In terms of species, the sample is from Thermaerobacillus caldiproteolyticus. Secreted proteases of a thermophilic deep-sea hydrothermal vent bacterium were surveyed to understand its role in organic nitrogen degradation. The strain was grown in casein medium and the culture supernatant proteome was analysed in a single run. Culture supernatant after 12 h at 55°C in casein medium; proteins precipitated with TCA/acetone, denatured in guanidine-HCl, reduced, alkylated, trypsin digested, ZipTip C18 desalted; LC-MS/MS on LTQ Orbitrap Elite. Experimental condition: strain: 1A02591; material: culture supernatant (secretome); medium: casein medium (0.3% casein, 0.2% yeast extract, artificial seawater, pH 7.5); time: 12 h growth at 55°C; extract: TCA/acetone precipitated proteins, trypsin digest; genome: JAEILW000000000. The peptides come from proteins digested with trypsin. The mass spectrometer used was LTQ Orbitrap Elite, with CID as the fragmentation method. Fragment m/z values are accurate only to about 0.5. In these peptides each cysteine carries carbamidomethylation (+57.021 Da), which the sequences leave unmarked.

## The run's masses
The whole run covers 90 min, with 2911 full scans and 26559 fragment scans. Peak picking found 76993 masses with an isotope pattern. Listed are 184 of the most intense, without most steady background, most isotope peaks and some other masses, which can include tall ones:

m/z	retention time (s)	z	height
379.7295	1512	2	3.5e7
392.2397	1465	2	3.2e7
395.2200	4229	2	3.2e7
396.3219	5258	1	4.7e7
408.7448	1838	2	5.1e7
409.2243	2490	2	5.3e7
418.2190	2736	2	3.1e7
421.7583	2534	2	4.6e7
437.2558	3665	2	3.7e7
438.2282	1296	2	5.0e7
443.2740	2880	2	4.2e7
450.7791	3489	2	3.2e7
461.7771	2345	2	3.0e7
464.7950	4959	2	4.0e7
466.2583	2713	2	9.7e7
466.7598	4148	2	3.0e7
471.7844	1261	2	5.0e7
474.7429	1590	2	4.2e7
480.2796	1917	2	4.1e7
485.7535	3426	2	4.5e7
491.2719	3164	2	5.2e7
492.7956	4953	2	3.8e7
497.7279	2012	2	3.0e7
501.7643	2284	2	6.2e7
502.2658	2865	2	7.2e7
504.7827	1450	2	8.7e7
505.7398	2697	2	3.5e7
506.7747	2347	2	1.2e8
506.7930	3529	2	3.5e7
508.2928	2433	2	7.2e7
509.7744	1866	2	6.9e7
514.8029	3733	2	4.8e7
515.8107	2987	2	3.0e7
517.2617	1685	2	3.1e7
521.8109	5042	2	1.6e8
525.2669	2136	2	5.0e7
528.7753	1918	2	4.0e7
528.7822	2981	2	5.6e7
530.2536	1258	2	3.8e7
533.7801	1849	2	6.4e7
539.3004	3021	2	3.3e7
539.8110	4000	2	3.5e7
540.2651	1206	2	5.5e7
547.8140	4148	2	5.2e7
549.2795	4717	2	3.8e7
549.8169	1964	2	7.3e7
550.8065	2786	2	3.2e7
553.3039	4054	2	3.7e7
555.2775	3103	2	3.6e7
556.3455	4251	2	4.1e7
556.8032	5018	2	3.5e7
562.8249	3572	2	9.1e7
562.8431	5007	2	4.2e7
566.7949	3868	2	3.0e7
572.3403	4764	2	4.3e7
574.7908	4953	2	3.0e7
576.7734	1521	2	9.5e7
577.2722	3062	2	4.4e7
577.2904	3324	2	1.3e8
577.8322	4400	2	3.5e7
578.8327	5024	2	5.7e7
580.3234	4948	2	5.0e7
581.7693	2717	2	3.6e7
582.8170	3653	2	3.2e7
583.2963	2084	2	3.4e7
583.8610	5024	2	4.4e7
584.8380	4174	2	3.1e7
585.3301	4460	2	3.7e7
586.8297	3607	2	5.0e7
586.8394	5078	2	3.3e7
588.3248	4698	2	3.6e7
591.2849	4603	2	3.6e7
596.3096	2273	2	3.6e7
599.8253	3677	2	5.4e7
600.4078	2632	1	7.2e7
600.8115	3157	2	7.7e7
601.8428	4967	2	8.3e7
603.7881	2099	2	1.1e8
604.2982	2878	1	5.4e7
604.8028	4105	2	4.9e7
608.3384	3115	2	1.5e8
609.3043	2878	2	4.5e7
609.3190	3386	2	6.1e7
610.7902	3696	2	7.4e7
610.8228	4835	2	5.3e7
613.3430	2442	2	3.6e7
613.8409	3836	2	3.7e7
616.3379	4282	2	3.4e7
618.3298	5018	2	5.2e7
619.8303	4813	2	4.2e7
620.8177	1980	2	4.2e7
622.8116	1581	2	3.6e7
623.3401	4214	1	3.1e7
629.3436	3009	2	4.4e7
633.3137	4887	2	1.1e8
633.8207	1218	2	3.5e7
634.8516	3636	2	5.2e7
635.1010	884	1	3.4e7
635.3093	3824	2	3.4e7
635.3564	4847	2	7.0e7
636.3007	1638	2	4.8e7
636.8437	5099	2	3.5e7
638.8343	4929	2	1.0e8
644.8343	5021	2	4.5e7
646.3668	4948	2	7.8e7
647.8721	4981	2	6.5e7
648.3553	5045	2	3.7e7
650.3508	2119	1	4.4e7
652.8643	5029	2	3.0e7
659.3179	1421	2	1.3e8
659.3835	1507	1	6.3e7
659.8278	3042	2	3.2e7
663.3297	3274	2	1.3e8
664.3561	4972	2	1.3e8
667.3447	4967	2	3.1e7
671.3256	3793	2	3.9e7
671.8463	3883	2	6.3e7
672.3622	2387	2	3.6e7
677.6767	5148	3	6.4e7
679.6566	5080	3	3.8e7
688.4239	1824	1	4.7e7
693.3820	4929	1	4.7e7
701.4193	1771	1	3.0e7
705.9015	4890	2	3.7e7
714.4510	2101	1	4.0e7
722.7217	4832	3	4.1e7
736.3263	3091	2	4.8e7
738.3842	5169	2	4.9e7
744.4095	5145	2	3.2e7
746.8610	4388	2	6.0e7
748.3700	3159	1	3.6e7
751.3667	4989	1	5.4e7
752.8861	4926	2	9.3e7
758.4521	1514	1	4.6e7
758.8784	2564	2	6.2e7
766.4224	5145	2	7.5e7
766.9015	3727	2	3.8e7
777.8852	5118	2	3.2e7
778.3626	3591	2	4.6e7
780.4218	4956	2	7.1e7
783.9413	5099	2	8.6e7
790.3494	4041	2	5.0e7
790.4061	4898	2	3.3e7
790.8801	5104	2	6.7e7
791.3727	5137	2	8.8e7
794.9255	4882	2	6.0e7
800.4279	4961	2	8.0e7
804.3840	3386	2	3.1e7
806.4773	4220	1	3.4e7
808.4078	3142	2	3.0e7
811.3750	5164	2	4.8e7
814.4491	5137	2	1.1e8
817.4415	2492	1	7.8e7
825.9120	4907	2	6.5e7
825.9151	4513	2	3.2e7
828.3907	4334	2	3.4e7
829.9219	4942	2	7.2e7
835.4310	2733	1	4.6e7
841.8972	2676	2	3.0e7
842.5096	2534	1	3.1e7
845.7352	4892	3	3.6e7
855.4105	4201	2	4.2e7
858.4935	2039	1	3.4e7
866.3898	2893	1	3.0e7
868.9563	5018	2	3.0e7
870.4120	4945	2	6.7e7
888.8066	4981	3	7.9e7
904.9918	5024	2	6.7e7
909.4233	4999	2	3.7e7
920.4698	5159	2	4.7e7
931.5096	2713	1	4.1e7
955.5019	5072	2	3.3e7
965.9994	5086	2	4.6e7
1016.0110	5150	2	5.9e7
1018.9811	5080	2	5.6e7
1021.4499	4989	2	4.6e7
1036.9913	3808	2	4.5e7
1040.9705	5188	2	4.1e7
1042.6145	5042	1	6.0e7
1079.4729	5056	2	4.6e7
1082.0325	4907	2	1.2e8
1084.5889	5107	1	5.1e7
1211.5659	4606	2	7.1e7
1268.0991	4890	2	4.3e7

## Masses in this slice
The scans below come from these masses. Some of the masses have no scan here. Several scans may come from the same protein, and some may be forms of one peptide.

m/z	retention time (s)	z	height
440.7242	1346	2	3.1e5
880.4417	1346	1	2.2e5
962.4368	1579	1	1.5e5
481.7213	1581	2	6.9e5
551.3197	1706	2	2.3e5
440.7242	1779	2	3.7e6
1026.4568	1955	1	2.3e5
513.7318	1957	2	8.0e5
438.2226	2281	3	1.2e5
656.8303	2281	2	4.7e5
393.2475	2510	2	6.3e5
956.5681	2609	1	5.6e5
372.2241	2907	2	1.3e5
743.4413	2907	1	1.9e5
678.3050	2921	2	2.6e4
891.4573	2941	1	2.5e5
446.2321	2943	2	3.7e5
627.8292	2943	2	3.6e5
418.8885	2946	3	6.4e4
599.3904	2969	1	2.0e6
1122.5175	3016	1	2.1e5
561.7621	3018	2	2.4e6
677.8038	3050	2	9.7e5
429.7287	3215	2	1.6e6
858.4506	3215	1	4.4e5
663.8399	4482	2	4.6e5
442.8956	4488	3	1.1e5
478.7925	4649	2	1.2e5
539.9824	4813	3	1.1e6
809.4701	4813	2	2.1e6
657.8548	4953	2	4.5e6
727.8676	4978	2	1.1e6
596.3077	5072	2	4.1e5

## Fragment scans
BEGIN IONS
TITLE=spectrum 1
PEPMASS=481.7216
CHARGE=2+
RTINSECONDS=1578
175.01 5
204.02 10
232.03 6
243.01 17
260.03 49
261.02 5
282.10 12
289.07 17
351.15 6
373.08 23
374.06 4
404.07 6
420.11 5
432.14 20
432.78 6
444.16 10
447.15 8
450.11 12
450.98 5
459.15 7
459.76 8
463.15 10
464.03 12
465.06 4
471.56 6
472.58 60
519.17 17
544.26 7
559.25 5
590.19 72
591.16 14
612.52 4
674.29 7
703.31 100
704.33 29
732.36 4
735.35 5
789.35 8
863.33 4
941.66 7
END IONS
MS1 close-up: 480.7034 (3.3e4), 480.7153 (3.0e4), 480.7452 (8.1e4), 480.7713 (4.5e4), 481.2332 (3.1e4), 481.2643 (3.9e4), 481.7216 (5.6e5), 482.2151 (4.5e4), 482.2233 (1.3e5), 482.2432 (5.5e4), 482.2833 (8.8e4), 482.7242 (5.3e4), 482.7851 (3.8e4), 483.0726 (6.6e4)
Peak assignments: y1 +R = 175.01, y2 +N = 289.07, y3 +D = 404.07, y4 +D = 519.17, y5 +A = 590.19, y6 +I = 703.31, y7 +C = 863.33, y7(2+) = 432.14, b2 +VC = 260.03, b3 +I = 373.08, b4 +A = 444.16, b5 +D = 559.25, b6 +D = 674.29, b2-17 = 243.01, a2 = 232.03, precursor-18(2+) = 472.58, b3 isotope = 374.06, y5 isotope = 591.16, y6 isotope = 704.33
Assignment: VCIADDNR [99%]

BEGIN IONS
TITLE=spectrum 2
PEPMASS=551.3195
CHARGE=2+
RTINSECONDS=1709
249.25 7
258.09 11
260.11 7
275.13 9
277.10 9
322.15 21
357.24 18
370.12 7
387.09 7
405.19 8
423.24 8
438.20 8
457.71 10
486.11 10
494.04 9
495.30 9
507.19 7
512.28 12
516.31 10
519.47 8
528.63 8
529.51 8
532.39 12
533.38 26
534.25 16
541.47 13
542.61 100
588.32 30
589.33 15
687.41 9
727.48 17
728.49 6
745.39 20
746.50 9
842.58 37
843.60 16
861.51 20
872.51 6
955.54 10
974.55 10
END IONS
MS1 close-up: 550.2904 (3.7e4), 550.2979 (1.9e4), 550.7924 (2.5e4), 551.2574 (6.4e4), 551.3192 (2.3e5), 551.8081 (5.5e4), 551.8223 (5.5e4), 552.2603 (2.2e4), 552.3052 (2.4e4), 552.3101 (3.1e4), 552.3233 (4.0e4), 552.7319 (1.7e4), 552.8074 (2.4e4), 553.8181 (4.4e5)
Peak assignments: y3 +PLK = 357.24, y6 +EKI = 727.48, y7 +D = 842.58, b6 = 745.39, b8 +PL = 955.54, b4-18 or y8(2+) = 486.11, precursor-18(2+) = 542.61, b6 isotope = 746.50, y7 isotope = 843.60
Assignment: MKDEKIPLK [80%]

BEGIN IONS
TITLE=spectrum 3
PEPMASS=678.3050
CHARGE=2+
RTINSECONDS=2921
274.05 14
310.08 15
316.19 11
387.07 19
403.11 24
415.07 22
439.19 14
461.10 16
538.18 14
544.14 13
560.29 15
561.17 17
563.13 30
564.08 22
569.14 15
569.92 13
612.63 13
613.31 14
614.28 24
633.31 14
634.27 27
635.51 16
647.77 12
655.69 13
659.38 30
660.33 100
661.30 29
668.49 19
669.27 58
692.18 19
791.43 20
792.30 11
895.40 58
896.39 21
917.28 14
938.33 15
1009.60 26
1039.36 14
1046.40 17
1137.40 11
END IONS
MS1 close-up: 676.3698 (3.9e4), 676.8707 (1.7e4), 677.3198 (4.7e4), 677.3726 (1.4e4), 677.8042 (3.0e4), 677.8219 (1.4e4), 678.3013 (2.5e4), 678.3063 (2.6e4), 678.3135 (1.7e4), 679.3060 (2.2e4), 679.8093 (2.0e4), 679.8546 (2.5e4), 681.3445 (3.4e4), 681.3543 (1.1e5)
Peak assignments: y5 = 563.13, y6 +E = 692.18, y8 +FV = 938.33, y9 +T = 1039.36, y11(2+) +EV = 634.27, b3 +SEV = 316.19
Assignment: SEVTFVEDGDEK as its M+1 isotope [99%]

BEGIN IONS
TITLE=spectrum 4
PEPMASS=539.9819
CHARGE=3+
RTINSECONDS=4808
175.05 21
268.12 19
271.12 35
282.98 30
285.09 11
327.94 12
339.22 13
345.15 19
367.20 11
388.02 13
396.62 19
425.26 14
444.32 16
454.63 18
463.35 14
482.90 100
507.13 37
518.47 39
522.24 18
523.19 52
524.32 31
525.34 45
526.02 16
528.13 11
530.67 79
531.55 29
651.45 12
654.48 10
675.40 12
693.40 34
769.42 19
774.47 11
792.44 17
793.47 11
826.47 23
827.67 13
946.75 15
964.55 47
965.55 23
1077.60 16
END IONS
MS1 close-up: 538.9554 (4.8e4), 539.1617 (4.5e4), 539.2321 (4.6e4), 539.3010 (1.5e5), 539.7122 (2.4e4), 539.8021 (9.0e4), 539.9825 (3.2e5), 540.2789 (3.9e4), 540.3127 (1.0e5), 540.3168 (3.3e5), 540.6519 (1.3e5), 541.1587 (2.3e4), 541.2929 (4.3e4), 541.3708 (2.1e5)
Peak assignments: y1 +R = 175.05, y3 +AV = 345.15, y4 +V = 444.32, y5(2+) +P = 271.12, y6 +L = 654.48, y6(2+) = 327.94, y7 +D = 769.42, y8 +G = 826.47, y9(2+) +V = 463.35, b7 = 693.40, b8 +V = 792.44, b8(2+) = 396.62, b9(2+) +G = 425.26, b10 +D = 964.55, b10(2+) = 482.90, b11 +L = 1077.60, b7-18 = 675.40, b8-18 = 774.47, b8 isotope = 793.47, b10 isotope = 965.55
Assignment: EGPKPIAVGDLPVAVR [99%]

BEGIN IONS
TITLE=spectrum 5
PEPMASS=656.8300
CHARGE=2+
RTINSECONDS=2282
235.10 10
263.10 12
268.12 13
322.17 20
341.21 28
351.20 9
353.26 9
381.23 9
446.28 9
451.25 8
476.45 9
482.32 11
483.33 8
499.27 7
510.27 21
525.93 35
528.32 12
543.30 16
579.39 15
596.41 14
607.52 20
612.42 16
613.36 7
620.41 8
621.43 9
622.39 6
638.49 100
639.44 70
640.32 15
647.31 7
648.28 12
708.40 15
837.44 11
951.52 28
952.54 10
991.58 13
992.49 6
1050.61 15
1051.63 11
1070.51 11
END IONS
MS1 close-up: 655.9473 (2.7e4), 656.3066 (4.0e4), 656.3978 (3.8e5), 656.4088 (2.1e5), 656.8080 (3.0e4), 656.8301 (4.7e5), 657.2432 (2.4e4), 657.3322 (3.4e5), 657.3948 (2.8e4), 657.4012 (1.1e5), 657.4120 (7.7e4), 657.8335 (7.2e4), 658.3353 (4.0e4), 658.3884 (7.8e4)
Peak assignments: y2 +FR = 322.17, y3 +E = 451.25, y4 +K = 579.39, y5 +E = 708.40, y6 +E = 837.44, y7 +N = 951.52, y8 +V = 1050.61, y8(2+) = 525.93, y9(2+) +Y = 607.52, b2 +VY = 263.10, b8 = 991.58, a2 = 235.10, y7(2+) or b4 = 476.45, y7 isotope = 952.54, b8 isotope = 992.49, y8 isotope = 1051.63
Assignment: VYVNEEKEFR [99%]

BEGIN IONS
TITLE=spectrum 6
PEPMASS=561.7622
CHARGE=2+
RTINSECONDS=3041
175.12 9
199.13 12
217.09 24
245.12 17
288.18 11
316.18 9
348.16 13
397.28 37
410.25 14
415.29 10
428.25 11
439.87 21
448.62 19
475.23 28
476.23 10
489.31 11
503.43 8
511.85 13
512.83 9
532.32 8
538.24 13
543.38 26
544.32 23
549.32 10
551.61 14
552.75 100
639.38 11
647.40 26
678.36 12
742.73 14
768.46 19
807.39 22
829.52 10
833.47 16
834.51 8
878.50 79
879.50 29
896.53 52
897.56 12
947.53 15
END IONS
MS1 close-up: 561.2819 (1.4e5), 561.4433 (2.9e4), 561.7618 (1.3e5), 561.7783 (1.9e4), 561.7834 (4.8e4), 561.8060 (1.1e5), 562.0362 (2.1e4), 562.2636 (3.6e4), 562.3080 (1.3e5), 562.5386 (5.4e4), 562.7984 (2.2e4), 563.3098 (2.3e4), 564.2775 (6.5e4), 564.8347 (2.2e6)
Peak assignments: y5 = 549.32, y6 +E = 678.36, y7 +E = 807.39, y8 +A = 878.50, y8(2+) = 439.87, b2 +ML = 245.12, b3 +A = 316.18, y5-17 = 532.32, a2 = 217.09, a3 = 288.18, precursor-18(2+) = 552.75, y8 isotope = 879.50
Assignment: MLAEEMEAAK [99%]

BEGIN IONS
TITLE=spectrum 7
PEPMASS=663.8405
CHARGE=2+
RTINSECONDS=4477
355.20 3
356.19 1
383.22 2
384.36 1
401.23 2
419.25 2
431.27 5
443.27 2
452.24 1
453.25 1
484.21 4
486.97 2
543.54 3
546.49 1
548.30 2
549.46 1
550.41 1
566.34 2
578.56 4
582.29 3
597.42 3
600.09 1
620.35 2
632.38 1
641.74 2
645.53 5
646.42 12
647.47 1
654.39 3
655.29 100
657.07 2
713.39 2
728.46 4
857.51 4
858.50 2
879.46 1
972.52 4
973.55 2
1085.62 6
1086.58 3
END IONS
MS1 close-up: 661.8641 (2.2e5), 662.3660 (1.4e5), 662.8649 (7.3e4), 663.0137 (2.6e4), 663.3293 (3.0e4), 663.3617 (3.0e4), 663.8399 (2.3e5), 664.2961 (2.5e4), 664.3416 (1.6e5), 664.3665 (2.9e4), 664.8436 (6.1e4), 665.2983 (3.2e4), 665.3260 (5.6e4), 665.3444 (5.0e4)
Peak assignments: y4 = 484.21, y5 +L = 597.42, y6 +M = 728.46, y7 +E = 857.51, y8(2+) +D = 486.97, y9 +L = 1085.62, y9(2+) = 543.54, b5-17 = 582.29, precursor-18(2+) = 655.29, y7 isotope = 858.50, y9 isotope = 1086.58
Assignment: QILDEMLEAHK [99%]

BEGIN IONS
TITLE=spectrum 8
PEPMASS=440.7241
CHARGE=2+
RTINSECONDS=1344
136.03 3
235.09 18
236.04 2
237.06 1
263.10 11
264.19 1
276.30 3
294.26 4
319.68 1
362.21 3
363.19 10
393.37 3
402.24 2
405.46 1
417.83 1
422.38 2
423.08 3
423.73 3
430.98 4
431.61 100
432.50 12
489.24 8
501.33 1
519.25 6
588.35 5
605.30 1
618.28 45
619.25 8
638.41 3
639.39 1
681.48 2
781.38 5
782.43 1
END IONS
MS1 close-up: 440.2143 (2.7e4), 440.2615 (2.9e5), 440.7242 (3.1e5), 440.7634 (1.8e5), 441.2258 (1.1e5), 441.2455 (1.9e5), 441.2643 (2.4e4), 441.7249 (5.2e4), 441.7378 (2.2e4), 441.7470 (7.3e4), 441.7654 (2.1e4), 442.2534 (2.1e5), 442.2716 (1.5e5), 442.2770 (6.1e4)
Against scan 5, this peptide measures about 432.21 Da lighter. The peaks in common include scan 5's b2. Moved by the same mass: scan 5's y5 to 276.30 (y2 here), y7 to 519.25 (y4 here), y8 to 618.28 (y5 here).
Peak assignments: y2 +EK = 276.30, y4 +NE = 519.25, y5 +V = 618.28, y6 +Y = 781.38, b2 +VY = 263.10, b3 +V = 362.21, b5 +NE = 605.30, b5-17 = 588.35, a2 = 235.09, precursor-18(2+) = 431.61, Imm-Y = 136.03, y5 isotope = 619.25, y6 isotope = 782.43
Assignment: VYVNEEK [90%]

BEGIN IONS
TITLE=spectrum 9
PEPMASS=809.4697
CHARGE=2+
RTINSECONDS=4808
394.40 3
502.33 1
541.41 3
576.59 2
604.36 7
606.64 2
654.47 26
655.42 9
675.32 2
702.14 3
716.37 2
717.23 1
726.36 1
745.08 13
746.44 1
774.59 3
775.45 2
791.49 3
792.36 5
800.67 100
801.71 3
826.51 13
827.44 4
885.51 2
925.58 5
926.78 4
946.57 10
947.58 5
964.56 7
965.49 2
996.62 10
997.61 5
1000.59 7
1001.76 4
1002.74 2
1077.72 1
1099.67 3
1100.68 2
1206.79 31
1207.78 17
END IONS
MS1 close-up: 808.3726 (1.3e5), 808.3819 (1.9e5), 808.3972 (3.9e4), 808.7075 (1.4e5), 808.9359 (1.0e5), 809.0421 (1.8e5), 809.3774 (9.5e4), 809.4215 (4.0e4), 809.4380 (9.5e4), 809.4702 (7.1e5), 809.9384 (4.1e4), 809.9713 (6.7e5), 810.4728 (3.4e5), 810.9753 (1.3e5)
The same neutral mass as scan 4, in a different charge state and at about the same time. The peaks in common include scan 4's b8, b10, b11, y6 and y8.
Peak assignments: y5 = 541.41, y6 +L = 654.47, y8 +GD = 826.51, y9 +V = 925.58, y10 +A = 996.62, y12 +PI = 1206.79, y15(2+) +GPK = 745.08, b8 = 792.36, b10 +GD = 964.56, b11 +L = 1077.72, b6-18 = 604.36, b7-18 = 675.32, b8-18 = 774.59, b10-18 = 946.57, precursor-18(2+) = 800.67, y6 isotope = 655.42, y8 isotope = 827.44, y9 isotope = 926.78, b10 isotope = 965.49, y10 isotope = 997.61, y12 isotope = 1207.78
Assignment: EGPKPIAVGDLPVAVR [99%]

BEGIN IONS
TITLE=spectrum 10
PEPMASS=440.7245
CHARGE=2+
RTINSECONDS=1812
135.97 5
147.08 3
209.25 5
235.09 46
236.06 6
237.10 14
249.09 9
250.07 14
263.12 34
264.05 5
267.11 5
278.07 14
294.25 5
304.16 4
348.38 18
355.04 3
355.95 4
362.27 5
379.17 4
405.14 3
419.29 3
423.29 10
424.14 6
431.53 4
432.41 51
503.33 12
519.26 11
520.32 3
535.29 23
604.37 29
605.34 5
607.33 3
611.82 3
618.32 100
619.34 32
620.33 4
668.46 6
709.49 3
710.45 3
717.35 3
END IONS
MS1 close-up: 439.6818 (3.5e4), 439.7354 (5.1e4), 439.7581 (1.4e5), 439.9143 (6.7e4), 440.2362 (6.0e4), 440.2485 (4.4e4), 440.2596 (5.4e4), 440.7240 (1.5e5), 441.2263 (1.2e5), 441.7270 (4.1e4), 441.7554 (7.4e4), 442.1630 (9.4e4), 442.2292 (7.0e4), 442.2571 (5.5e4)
Same precursor as scan 8, but 8 min later. Recurring here: scan 8's b2, b3, b5, y4 and y5.
Peak assignments: y1 +K = 147.08, y3 +EE = 405.14, y4 +N = 519.26, y5 +V = 618.32, b2 +VY = 263.12, b3 +V = 362.27, b5 +NE = 605.34, b6-17 = 717.35, a2 = 235.09, y4 isotope = 520.32, y5 isotope = 619.34
Assignment: VYVNEEK [80%]

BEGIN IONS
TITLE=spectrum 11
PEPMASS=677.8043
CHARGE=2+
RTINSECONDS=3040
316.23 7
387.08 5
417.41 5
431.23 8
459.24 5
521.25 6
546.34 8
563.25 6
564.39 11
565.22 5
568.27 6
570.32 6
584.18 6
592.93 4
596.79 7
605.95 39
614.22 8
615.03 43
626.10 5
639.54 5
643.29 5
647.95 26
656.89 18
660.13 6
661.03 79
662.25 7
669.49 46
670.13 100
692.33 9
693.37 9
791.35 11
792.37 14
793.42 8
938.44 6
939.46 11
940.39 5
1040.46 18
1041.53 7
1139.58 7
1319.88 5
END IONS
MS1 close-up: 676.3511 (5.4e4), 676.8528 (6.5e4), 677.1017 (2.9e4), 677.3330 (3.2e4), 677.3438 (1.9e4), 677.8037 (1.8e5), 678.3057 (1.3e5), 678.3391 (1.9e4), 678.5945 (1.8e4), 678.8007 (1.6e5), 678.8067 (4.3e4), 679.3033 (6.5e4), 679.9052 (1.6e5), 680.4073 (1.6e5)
Peak assignments: y5 = 563.25, y6 +E = 692.33, y7 +V = 791.35, y8 +F = 938.44, b3 +SEV = 316.23, b4 +T = 417.41, b5 +F = 564.39, b7 +VE = 792.37, y4-17 = 431.23, b5-18 = 546.34, b5 isotope = 565.22, b7 isotope = 793.42
Assignment: SEVTFVEDGDEK [90%]

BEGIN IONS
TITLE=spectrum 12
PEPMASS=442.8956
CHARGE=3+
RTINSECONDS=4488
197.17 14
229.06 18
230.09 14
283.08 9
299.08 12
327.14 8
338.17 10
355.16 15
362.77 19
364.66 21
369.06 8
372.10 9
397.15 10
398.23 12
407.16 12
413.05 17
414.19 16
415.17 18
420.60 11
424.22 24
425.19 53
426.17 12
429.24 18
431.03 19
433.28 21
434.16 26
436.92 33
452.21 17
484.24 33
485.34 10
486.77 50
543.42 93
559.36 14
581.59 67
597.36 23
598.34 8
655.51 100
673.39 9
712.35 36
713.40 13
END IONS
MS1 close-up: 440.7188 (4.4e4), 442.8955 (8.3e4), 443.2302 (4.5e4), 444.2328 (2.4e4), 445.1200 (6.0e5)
Same neutral mass as scan 7, at another charge and at about the same time. Shared peaks include scan 7's y4, y5 and y9(2+).
Peak assignments: y4 = 484.24, y5 +L = 597.36, y5(2+) = 299.08, y6(2+) +M = 364.66, y7(2+) +E = 429.24, y9(2+) +LD = 543.42, y9(3+) = 362.77, b4-18 = 452.21, a3 = 327.14, b3-17 or y3-17 = 338.17, y3 or b3 = 355.16, y8(2+) or b8(2+) = 486.77, precursor-18(3+) = 436.92, y4 isotope = 485.34, y5 isotope = 598.34
Assignment: QILDEMLEAHK [99%]

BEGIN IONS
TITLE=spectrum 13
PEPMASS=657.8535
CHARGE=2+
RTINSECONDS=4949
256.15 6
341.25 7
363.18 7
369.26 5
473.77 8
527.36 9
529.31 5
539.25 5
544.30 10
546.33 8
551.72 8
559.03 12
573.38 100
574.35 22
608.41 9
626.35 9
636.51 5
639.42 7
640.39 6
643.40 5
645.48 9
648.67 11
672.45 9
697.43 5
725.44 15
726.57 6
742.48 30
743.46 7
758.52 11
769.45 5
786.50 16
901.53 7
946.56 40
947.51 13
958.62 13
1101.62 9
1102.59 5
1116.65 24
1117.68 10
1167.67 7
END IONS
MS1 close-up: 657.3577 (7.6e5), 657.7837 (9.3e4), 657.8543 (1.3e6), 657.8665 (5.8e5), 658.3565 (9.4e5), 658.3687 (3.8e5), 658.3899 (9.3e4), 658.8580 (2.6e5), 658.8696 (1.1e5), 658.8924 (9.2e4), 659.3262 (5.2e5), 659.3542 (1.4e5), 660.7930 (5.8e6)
Peak assignments: y3 +GMR = 363.18, y5 +PI = 573.38, y6 +V = 672.45, y7 +N = 786.50, y8 +C = 946.56, y8(2+) = 473.77, y10 +GL = 1116.65, y10(2+) = 559.03, y11(2+) +V = 608.41, b3 +VVG = 256.15, b4 +L = 369.26, b5 +C = 529.31, b6 +N = 643.40, b7 +V = 742.48, y7-17 = 769.45, b6-17 = 626.35, b7-17 = 725.44, a4 = 341.25, precursor-18(2+) = 648.67, y5 isotope = 574.35, b7-17 isotope = 726.57, b7 isotope = 743.46, y8 isotope = 947.51, y10 isotope = 1117.68
Assignment: VVGLCNVPIGMR [99%]

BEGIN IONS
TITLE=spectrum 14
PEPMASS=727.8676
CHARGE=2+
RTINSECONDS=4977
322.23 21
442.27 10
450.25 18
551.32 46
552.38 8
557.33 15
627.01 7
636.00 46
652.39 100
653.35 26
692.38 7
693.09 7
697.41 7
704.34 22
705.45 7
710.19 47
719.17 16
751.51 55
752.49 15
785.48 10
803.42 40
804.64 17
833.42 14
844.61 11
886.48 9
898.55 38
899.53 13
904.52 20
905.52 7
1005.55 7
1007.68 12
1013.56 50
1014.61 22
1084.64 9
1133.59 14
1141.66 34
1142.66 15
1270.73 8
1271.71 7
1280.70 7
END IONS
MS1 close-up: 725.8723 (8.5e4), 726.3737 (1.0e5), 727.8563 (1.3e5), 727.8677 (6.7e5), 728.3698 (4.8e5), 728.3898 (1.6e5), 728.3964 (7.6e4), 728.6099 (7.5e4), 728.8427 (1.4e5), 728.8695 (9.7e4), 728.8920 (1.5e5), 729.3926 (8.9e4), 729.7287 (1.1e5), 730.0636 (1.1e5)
Peak assignments: y2 +FR = 322.23, y3 +Q = 450.25, y4 +T = 551.32, y5 +T = 652.39, y6 +V = 751.51, y7 +F = 898.55, y8 +D = 1013.56, y9 +A = 1084.64, y10 +G = 1141.66, y11 +E = 1270.73, y11(2+) = 636.00, y12(2+) +L = 692.38, b5 = 442.27, b6 +D = 557.33, b7 +F = 704.34, b8 +V = 803.42, b9 +T = 904.52, b10 +T = 1005.55, b11 +Q = 1133.59, b12 +F = 1280.70, y11-18(2+) = 627.01, b8-18 = 785.48, b9-18 = 886.48, precursor-18(2+) = 719.17, y4 isotope = 552.38, y5 isotope = 653.35, b7 isotope = 705.45, y6 isotope = 752.49, y7 isotope = 899.53, b9 isotope = 905.52, y8 isotope = 1014.61, y10 isotope = 1142.66, y11 isotope = 1271.71
Assignment: ALEGADFVTTQFR [99%]

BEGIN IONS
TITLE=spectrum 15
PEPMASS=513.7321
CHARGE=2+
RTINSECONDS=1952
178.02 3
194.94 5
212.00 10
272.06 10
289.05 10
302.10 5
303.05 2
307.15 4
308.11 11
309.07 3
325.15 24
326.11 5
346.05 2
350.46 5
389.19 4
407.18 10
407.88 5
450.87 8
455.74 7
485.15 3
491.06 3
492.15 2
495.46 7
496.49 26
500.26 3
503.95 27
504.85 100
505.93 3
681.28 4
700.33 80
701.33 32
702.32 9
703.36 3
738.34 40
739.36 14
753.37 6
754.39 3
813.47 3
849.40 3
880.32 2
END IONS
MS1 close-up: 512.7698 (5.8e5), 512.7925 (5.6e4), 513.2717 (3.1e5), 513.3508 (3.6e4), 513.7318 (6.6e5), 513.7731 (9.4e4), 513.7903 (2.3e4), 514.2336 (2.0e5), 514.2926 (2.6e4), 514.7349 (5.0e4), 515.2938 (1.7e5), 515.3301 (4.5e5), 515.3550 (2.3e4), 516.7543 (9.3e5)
Peak assignments: y3 +LEK = 389.19, y5 +YE = 681.28, y6 +G = 738.34, b2 +CQ = 289.05, b3 +G = 346.05, b7 = 880.32, y4-18 = 500.26, y7-17 = 849.40, b2-17 = 272.06, b4-18 = 491.06, precursor-18(2+) = 504.85, y6 isotope = 739.36
Assignment: CQGYELEK [99%]

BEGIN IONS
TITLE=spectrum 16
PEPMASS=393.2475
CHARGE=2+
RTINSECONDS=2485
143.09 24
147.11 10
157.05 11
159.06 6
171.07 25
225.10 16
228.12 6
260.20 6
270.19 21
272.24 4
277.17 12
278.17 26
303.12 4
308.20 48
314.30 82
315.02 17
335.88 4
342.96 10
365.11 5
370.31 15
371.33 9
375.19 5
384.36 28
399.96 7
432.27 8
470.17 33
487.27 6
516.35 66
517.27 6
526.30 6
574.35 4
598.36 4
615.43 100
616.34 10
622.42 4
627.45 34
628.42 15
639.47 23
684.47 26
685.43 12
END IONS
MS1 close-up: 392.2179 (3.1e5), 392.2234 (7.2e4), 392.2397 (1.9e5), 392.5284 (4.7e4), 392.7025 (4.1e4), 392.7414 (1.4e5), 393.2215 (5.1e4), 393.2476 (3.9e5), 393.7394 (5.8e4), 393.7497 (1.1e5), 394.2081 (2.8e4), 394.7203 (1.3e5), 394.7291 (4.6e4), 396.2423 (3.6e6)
Peak assignments: y1 +K = 147.11, y2 +I = 260.20, y4 +QQ = 516.35, y5 +V = 615.43, y5(2+) = 308.20, b2 +GL = 171.07, b3 +V = 270.19, b5 +QQ = 526.30, b6 +I = 639.47, y5-17 = 598.36, b6-17 = 622.42, a2 = 143.09, y3-18 or a4 = 370.31, precursor-18(2+) = 384.36, y4 isotope = 517.27, y5 isotope = 616.34
Assignment: GLVQQIK [98%]

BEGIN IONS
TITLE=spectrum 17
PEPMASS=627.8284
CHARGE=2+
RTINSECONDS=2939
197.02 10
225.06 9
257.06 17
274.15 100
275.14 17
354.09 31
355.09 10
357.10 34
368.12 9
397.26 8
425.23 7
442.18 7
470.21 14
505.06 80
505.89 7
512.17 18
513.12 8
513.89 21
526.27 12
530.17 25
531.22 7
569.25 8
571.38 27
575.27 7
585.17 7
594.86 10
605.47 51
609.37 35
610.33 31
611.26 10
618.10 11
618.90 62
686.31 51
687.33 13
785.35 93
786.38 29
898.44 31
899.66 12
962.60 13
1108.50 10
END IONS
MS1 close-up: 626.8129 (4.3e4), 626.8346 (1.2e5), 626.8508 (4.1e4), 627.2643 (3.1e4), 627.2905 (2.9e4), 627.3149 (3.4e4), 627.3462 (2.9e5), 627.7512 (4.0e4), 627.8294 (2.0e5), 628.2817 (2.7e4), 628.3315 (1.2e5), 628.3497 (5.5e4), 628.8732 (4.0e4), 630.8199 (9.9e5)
Peak assignments: y3 +HLK = 397.26, y4 +E = 526.27, y5 +C = 686.31, y6 +V = 785.35, y7 +I = 898.44, y8(2+) +Q = 513.89, y9(2+) +D = 571.38, b3 +LDQ = 357.10, b4 +I = 470.21, b5 +V = 569.25, b9 = 1108.50, a4 = 442.18, precursor-18(2+) = 618.90, y5 isotope = 687.33, y6 isotope = 786.38
Assignment: LDQIVCEHLK [99%]

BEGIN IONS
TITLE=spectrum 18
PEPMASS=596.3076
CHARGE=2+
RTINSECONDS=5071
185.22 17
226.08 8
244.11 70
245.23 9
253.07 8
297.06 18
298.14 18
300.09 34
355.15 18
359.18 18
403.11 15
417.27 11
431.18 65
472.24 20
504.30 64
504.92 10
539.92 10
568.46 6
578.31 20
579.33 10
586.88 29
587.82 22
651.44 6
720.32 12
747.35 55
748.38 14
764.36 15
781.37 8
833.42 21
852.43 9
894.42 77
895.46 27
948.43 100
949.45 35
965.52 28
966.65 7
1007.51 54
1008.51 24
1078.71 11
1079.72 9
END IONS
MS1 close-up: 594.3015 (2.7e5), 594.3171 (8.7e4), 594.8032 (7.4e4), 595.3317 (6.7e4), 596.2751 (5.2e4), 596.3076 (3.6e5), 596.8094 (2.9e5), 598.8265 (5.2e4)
Peak assignments: y2 +PK = 244.11, y3 +D = 359.18, y4 +I = 472.24, y6 +CD = 747.35, y7 +F = 894.42, y8 +L = 1007.51, y8(2+) = 504.30, y9(2+) +A = 539.92, b2 +IA = 185.22, b6 = 720.32, b7 +I = 833.42, b8 +D = 948.43, y2-18 = 226.08, a4 = 417.27, y6 isotope = 748.38, y7 isotope = 895.46, b8 isotope = 949.45, y8 isotope = 1008.51
Assignment: IALFCDIDPK [99%]

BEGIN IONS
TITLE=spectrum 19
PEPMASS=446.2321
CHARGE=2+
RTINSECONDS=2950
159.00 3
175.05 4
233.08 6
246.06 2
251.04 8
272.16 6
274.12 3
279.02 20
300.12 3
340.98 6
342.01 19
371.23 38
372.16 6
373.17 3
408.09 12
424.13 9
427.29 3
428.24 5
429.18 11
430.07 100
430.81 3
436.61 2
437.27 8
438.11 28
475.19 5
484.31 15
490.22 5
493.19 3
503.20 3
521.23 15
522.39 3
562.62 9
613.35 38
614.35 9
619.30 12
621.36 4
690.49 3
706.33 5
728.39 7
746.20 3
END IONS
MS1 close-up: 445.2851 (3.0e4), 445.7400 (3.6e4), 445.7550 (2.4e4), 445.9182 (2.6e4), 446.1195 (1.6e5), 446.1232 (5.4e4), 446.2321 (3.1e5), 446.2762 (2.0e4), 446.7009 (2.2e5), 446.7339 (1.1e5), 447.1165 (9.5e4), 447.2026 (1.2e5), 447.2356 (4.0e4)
Peak assignments: y1 +R = 175.05, y2 +V = 274.12, y3 +P = 371.23, y4 +L = 484.31, y5 +E = 613.35, y6 +D = 728.39, b2 +YD = 279.02, b3 +E = 408.09, b4 +L = 521.23, b4-18 = 503.20, a2 = 251.04, a4 = 493.19, precursor-18(2+) = 437.27, y3 isotope = 372.16, b4 isotope = 522.39, y5 isotope = 614.35
Assignment: YDELPVR [99%]

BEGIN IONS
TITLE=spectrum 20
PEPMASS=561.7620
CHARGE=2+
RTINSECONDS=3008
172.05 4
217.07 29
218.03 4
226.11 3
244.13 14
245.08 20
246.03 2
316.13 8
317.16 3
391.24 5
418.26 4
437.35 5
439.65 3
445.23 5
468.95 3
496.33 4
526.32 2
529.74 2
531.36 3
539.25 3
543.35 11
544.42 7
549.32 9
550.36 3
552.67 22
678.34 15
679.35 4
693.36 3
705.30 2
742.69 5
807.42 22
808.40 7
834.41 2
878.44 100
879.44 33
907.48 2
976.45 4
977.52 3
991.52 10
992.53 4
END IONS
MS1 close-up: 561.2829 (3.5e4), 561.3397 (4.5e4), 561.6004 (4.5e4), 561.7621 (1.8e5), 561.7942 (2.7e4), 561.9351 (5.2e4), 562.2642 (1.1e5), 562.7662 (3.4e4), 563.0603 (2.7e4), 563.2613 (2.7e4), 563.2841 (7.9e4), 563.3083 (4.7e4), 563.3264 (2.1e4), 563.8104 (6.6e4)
The same precursor as scan 6. Recurring here: scan 6's b2, b3, y5, y6, y7, y8 and y8(2+).
Peak assignments: y4 = 418.26, y5 +M = 549.32, y6 +E = 678.34, y7 +E = 807.42, y8 +A = 878.44, y8(2+) = 439.65, y9 +L = 991.52, y9(2+) = 496.33, b2 +ML = 245.08, b3 +A = 316.13, b4 +E = 445.23, b6 +EM = 705.30, b7 +E = 834.41, b9 +AA = 976.45, y5-18 = 531.36, a2 = 217.07, precursor-18(2+) = 552.67, y5 isotope = 550.36, y6 isotope = 679.35, y7 isotope = 808.40, y8 isotope = 879.44, b9 isotope = 977.52, y9 isotope = 992.53
Assignment: MLAEEMEAAK [99%]

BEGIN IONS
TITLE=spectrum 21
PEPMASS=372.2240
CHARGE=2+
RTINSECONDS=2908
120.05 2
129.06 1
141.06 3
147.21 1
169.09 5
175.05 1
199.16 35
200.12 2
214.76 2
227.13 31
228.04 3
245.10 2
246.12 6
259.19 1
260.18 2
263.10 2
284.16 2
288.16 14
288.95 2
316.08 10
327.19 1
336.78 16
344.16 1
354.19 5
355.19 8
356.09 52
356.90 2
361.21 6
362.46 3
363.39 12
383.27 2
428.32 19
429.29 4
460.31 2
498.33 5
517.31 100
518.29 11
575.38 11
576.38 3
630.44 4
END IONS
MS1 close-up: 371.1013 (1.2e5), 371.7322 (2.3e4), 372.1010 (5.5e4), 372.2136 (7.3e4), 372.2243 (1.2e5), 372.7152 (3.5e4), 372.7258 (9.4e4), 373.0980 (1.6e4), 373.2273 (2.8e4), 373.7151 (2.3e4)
Peak assignments: y2 +AR = 246.12, y3 +D = 361.21, y5 +GV = 517.31, y6 +L = 630.44, y6(2+) = 316.08, b2 +LL = 227.13, b4 +GV = 383.27, b5 +D = 498.33, a2 = 199.16, precursor-18(2+) = 363.39, y5 isotope = 518.29
Assignment: LLGVDAR [99%]

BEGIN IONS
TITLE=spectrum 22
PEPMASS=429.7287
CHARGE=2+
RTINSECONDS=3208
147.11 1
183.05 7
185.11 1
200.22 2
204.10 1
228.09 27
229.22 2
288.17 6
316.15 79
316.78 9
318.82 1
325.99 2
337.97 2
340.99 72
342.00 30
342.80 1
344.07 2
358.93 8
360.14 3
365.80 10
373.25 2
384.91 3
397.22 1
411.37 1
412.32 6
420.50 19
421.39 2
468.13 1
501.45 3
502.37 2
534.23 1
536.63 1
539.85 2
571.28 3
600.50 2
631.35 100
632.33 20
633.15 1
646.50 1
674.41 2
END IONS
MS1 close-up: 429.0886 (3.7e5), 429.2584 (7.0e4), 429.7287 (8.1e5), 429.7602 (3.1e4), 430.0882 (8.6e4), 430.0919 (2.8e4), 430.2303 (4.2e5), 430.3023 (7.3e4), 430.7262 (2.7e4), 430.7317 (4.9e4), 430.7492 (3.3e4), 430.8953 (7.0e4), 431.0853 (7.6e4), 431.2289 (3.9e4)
Peak assignments: y2 +IR = 288.17, y5 +PMD = 631.35, y5(2+) = 316.15, y6(2+) +V = 365.80, b3 +AGV = 228.09, b6 +PMD = 571.28, precursor-18(2+) = 420.50, y5 isotope = 632.33
Assignment: AGVPMDIR [98%]

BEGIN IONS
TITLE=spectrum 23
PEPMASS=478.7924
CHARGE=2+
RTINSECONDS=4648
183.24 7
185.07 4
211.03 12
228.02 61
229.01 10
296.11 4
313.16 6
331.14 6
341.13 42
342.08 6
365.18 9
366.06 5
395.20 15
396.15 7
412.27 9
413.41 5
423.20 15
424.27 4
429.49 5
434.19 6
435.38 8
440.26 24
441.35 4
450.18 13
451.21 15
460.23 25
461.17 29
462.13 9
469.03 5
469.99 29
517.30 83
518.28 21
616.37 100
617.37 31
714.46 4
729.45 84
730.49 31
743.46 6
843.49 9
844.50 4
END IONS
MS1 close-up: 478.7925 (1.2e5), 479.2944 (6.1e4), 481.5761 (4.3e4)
Peak assignments: y3 +LAK = 331.14, y4 +E = 460.23, y5 +G = 517.30, y6 +V = 616.37, y7 +I = 729.45, y7(2+) = 365.18, y8 +N = 843.49, b2 +LN = 228.02, b3 +I = 341.13, b4 +V = 440.26, b2-17 = 211.03, b4-17 = 423.20, a4 = 412.27, precursor-18(2+) = 469.99, b4-17 isotope = 424.27, b4 isotope = 441.35, y5 isotope = 518.28, y6 isotope = 617.37, y7 isotope = 730.49, y8 isotope = 844.50
Assignment: LNIVGELAK [99%]

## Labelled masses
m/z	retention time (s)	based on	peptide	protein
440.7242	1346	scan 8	VYVNEEK	Uncharacterized protein (A0A7V9Z3G8)
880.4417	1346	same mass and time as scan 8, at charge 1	VYVNEEK	Uncharacterized protein (A0A7V9Z3G8)
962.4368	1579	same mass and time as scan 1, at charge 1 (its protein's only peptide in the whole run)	VCIADDNR	Stage 0 sporulation protein A homolog (A0A7V9Z3J7) (rests on one peptide)
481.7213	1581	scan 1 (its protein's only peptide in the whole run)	VCIADDNR	Stage 0 sporulation protein A homolog (A0A7V9Z3J7) (rests on one peptide)
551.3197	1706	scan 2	MKDEKIPLK (uncertain)	6-phospho-beta-glucosidase (A0A7V9Z9A0), if the peptide is right
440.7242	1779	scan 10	VYVNEEK (uncertain)	Uncharacterized protein (A0A7V9Z3G8), if the peptide is right
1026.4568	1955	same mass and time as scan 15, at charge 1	CQGYELEK	Uncharacterized protein (A0A7V9Z3G8)
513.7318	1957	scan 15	CQGYELEK	Uncharacterized protein (A0A7V9Z3G8)
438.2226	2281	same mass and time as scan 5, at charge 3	VYVNEEKEFR	Uncharacterized protein (A0A7V9Z3G8)
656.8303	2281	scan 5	VYVNEEKEFR	Uncharacterized protein (A0A7V9Z3G8)
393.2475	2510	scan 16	GLVQQIK	6-phospho-beta-glucosidase (A0A7V9Z9A0)
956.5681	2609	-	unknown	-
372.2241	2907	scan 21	LLGVDAR	6-phospho-beta-glucosidase (A0A7V9Z9A0)
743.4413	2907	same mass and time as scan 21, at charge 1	LLGVDAR	6-phospho-beta-glucosidase (A0A7V9Z9A0)
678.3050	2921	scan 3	SEVTFVEDGDEK as its M+1 isotope	Uncharacterized protein (A0A7V9Z3G8)
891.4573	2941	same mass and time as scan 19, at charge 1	YDELPVR	6-phospho-beta-glucosidase (A0A7V9Z9A0)
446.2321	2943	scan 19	YDELPVR	6-phospho-beta-glucosidase (A0A7V9Z9A0)
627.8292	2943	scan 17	LDQIVCEHLK	pyrG
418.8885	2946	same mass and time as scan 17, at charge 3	LDQIVCEHLK	pyrG
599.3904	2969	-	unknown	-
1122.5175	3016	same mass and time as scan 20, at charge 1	MLAEEMEAAK	6-phospho-beta-glucosidase (A0A7V9Z9A0)
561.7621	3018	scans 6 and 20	MLAEEMEAAK	6-phospho-beta-glucosidase (A0A7V9Z9A0)
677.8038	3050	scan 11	SEVTFVEDGDEK	Uncharacterized protein (A0A7V9Z3G8)
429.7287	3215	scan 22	AGVPMDIR	6-phospho-beta-glucosidase (A0A7V9Z9A0)
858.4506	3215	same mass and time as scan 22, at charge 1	AGVPMDIR	6-phospho-beta-glucosidase (A0A7V9Z9A0)
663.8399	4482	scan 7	QILDEMLEAHK	6-phospho-beta-glucosidase (A0A7V9Z9A0)
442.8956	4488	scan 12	QILDEMLEAHK	6-phospho-beta-glucosidase (A0A7V9Z9A0)
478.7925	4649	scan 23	LNIVGELAK	6-phospho-beta-glucosidase (A0A7V9Z9A0)
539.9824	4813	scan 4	EGPKPIAVGDLPVAVR	6-phospho-beta-glucosidase (A0A7V9Z9A0)
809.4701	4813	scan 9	EGPKPIAVGDLPVAVR	6-phospho-beta-glucosidase (A0A7V9Z9A0)
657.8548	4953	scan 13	VVGLCNVPIGMR	6-phospho-beta-glucosidase (A0A7V9Z9A0)
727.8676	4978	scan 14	ALEGADFVTTQFR	6-phospho-beta-glucosidase (A0A7V9Z9A0)
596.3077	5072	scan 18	IALFCDIDPK	pyrG

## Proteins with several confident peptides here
- Scans 3, 5, 8, 11 and 15: 4 peptides of Uncharacterized protein (HNR31_000050, A0A7V9Z3G8, Thermaerobacillus caldiproteolyticus). These scans cover residues 6-13, 26-37 and 93-102 of its 139 residues. Scan 10 may belong here too.
- Scans 4, 6, 7, 9, 12, 13, 14, 16, 19, 20, 21, 22 and 23: 10 peptides of 6-phospho-beta-glucosidase (HNR31_003242, A0A7V9Z9A0, Thermaerobacillus caldiproteolyticus). These scans cover residues 29-35, 49-57, 63-70, 78-90, 169-180, 186-192, 268-277, 364-386 and 422-432 of its 439 residues. Scan 2 may belong here too.
- Scans 17 and 18: 2 peptides of CTP synthase (pyrG, A0A7W0BXX7, Thermaerobacillus caldiproteolyticus). These scans cover residues 225-234 and 257-266 of its 531 residues.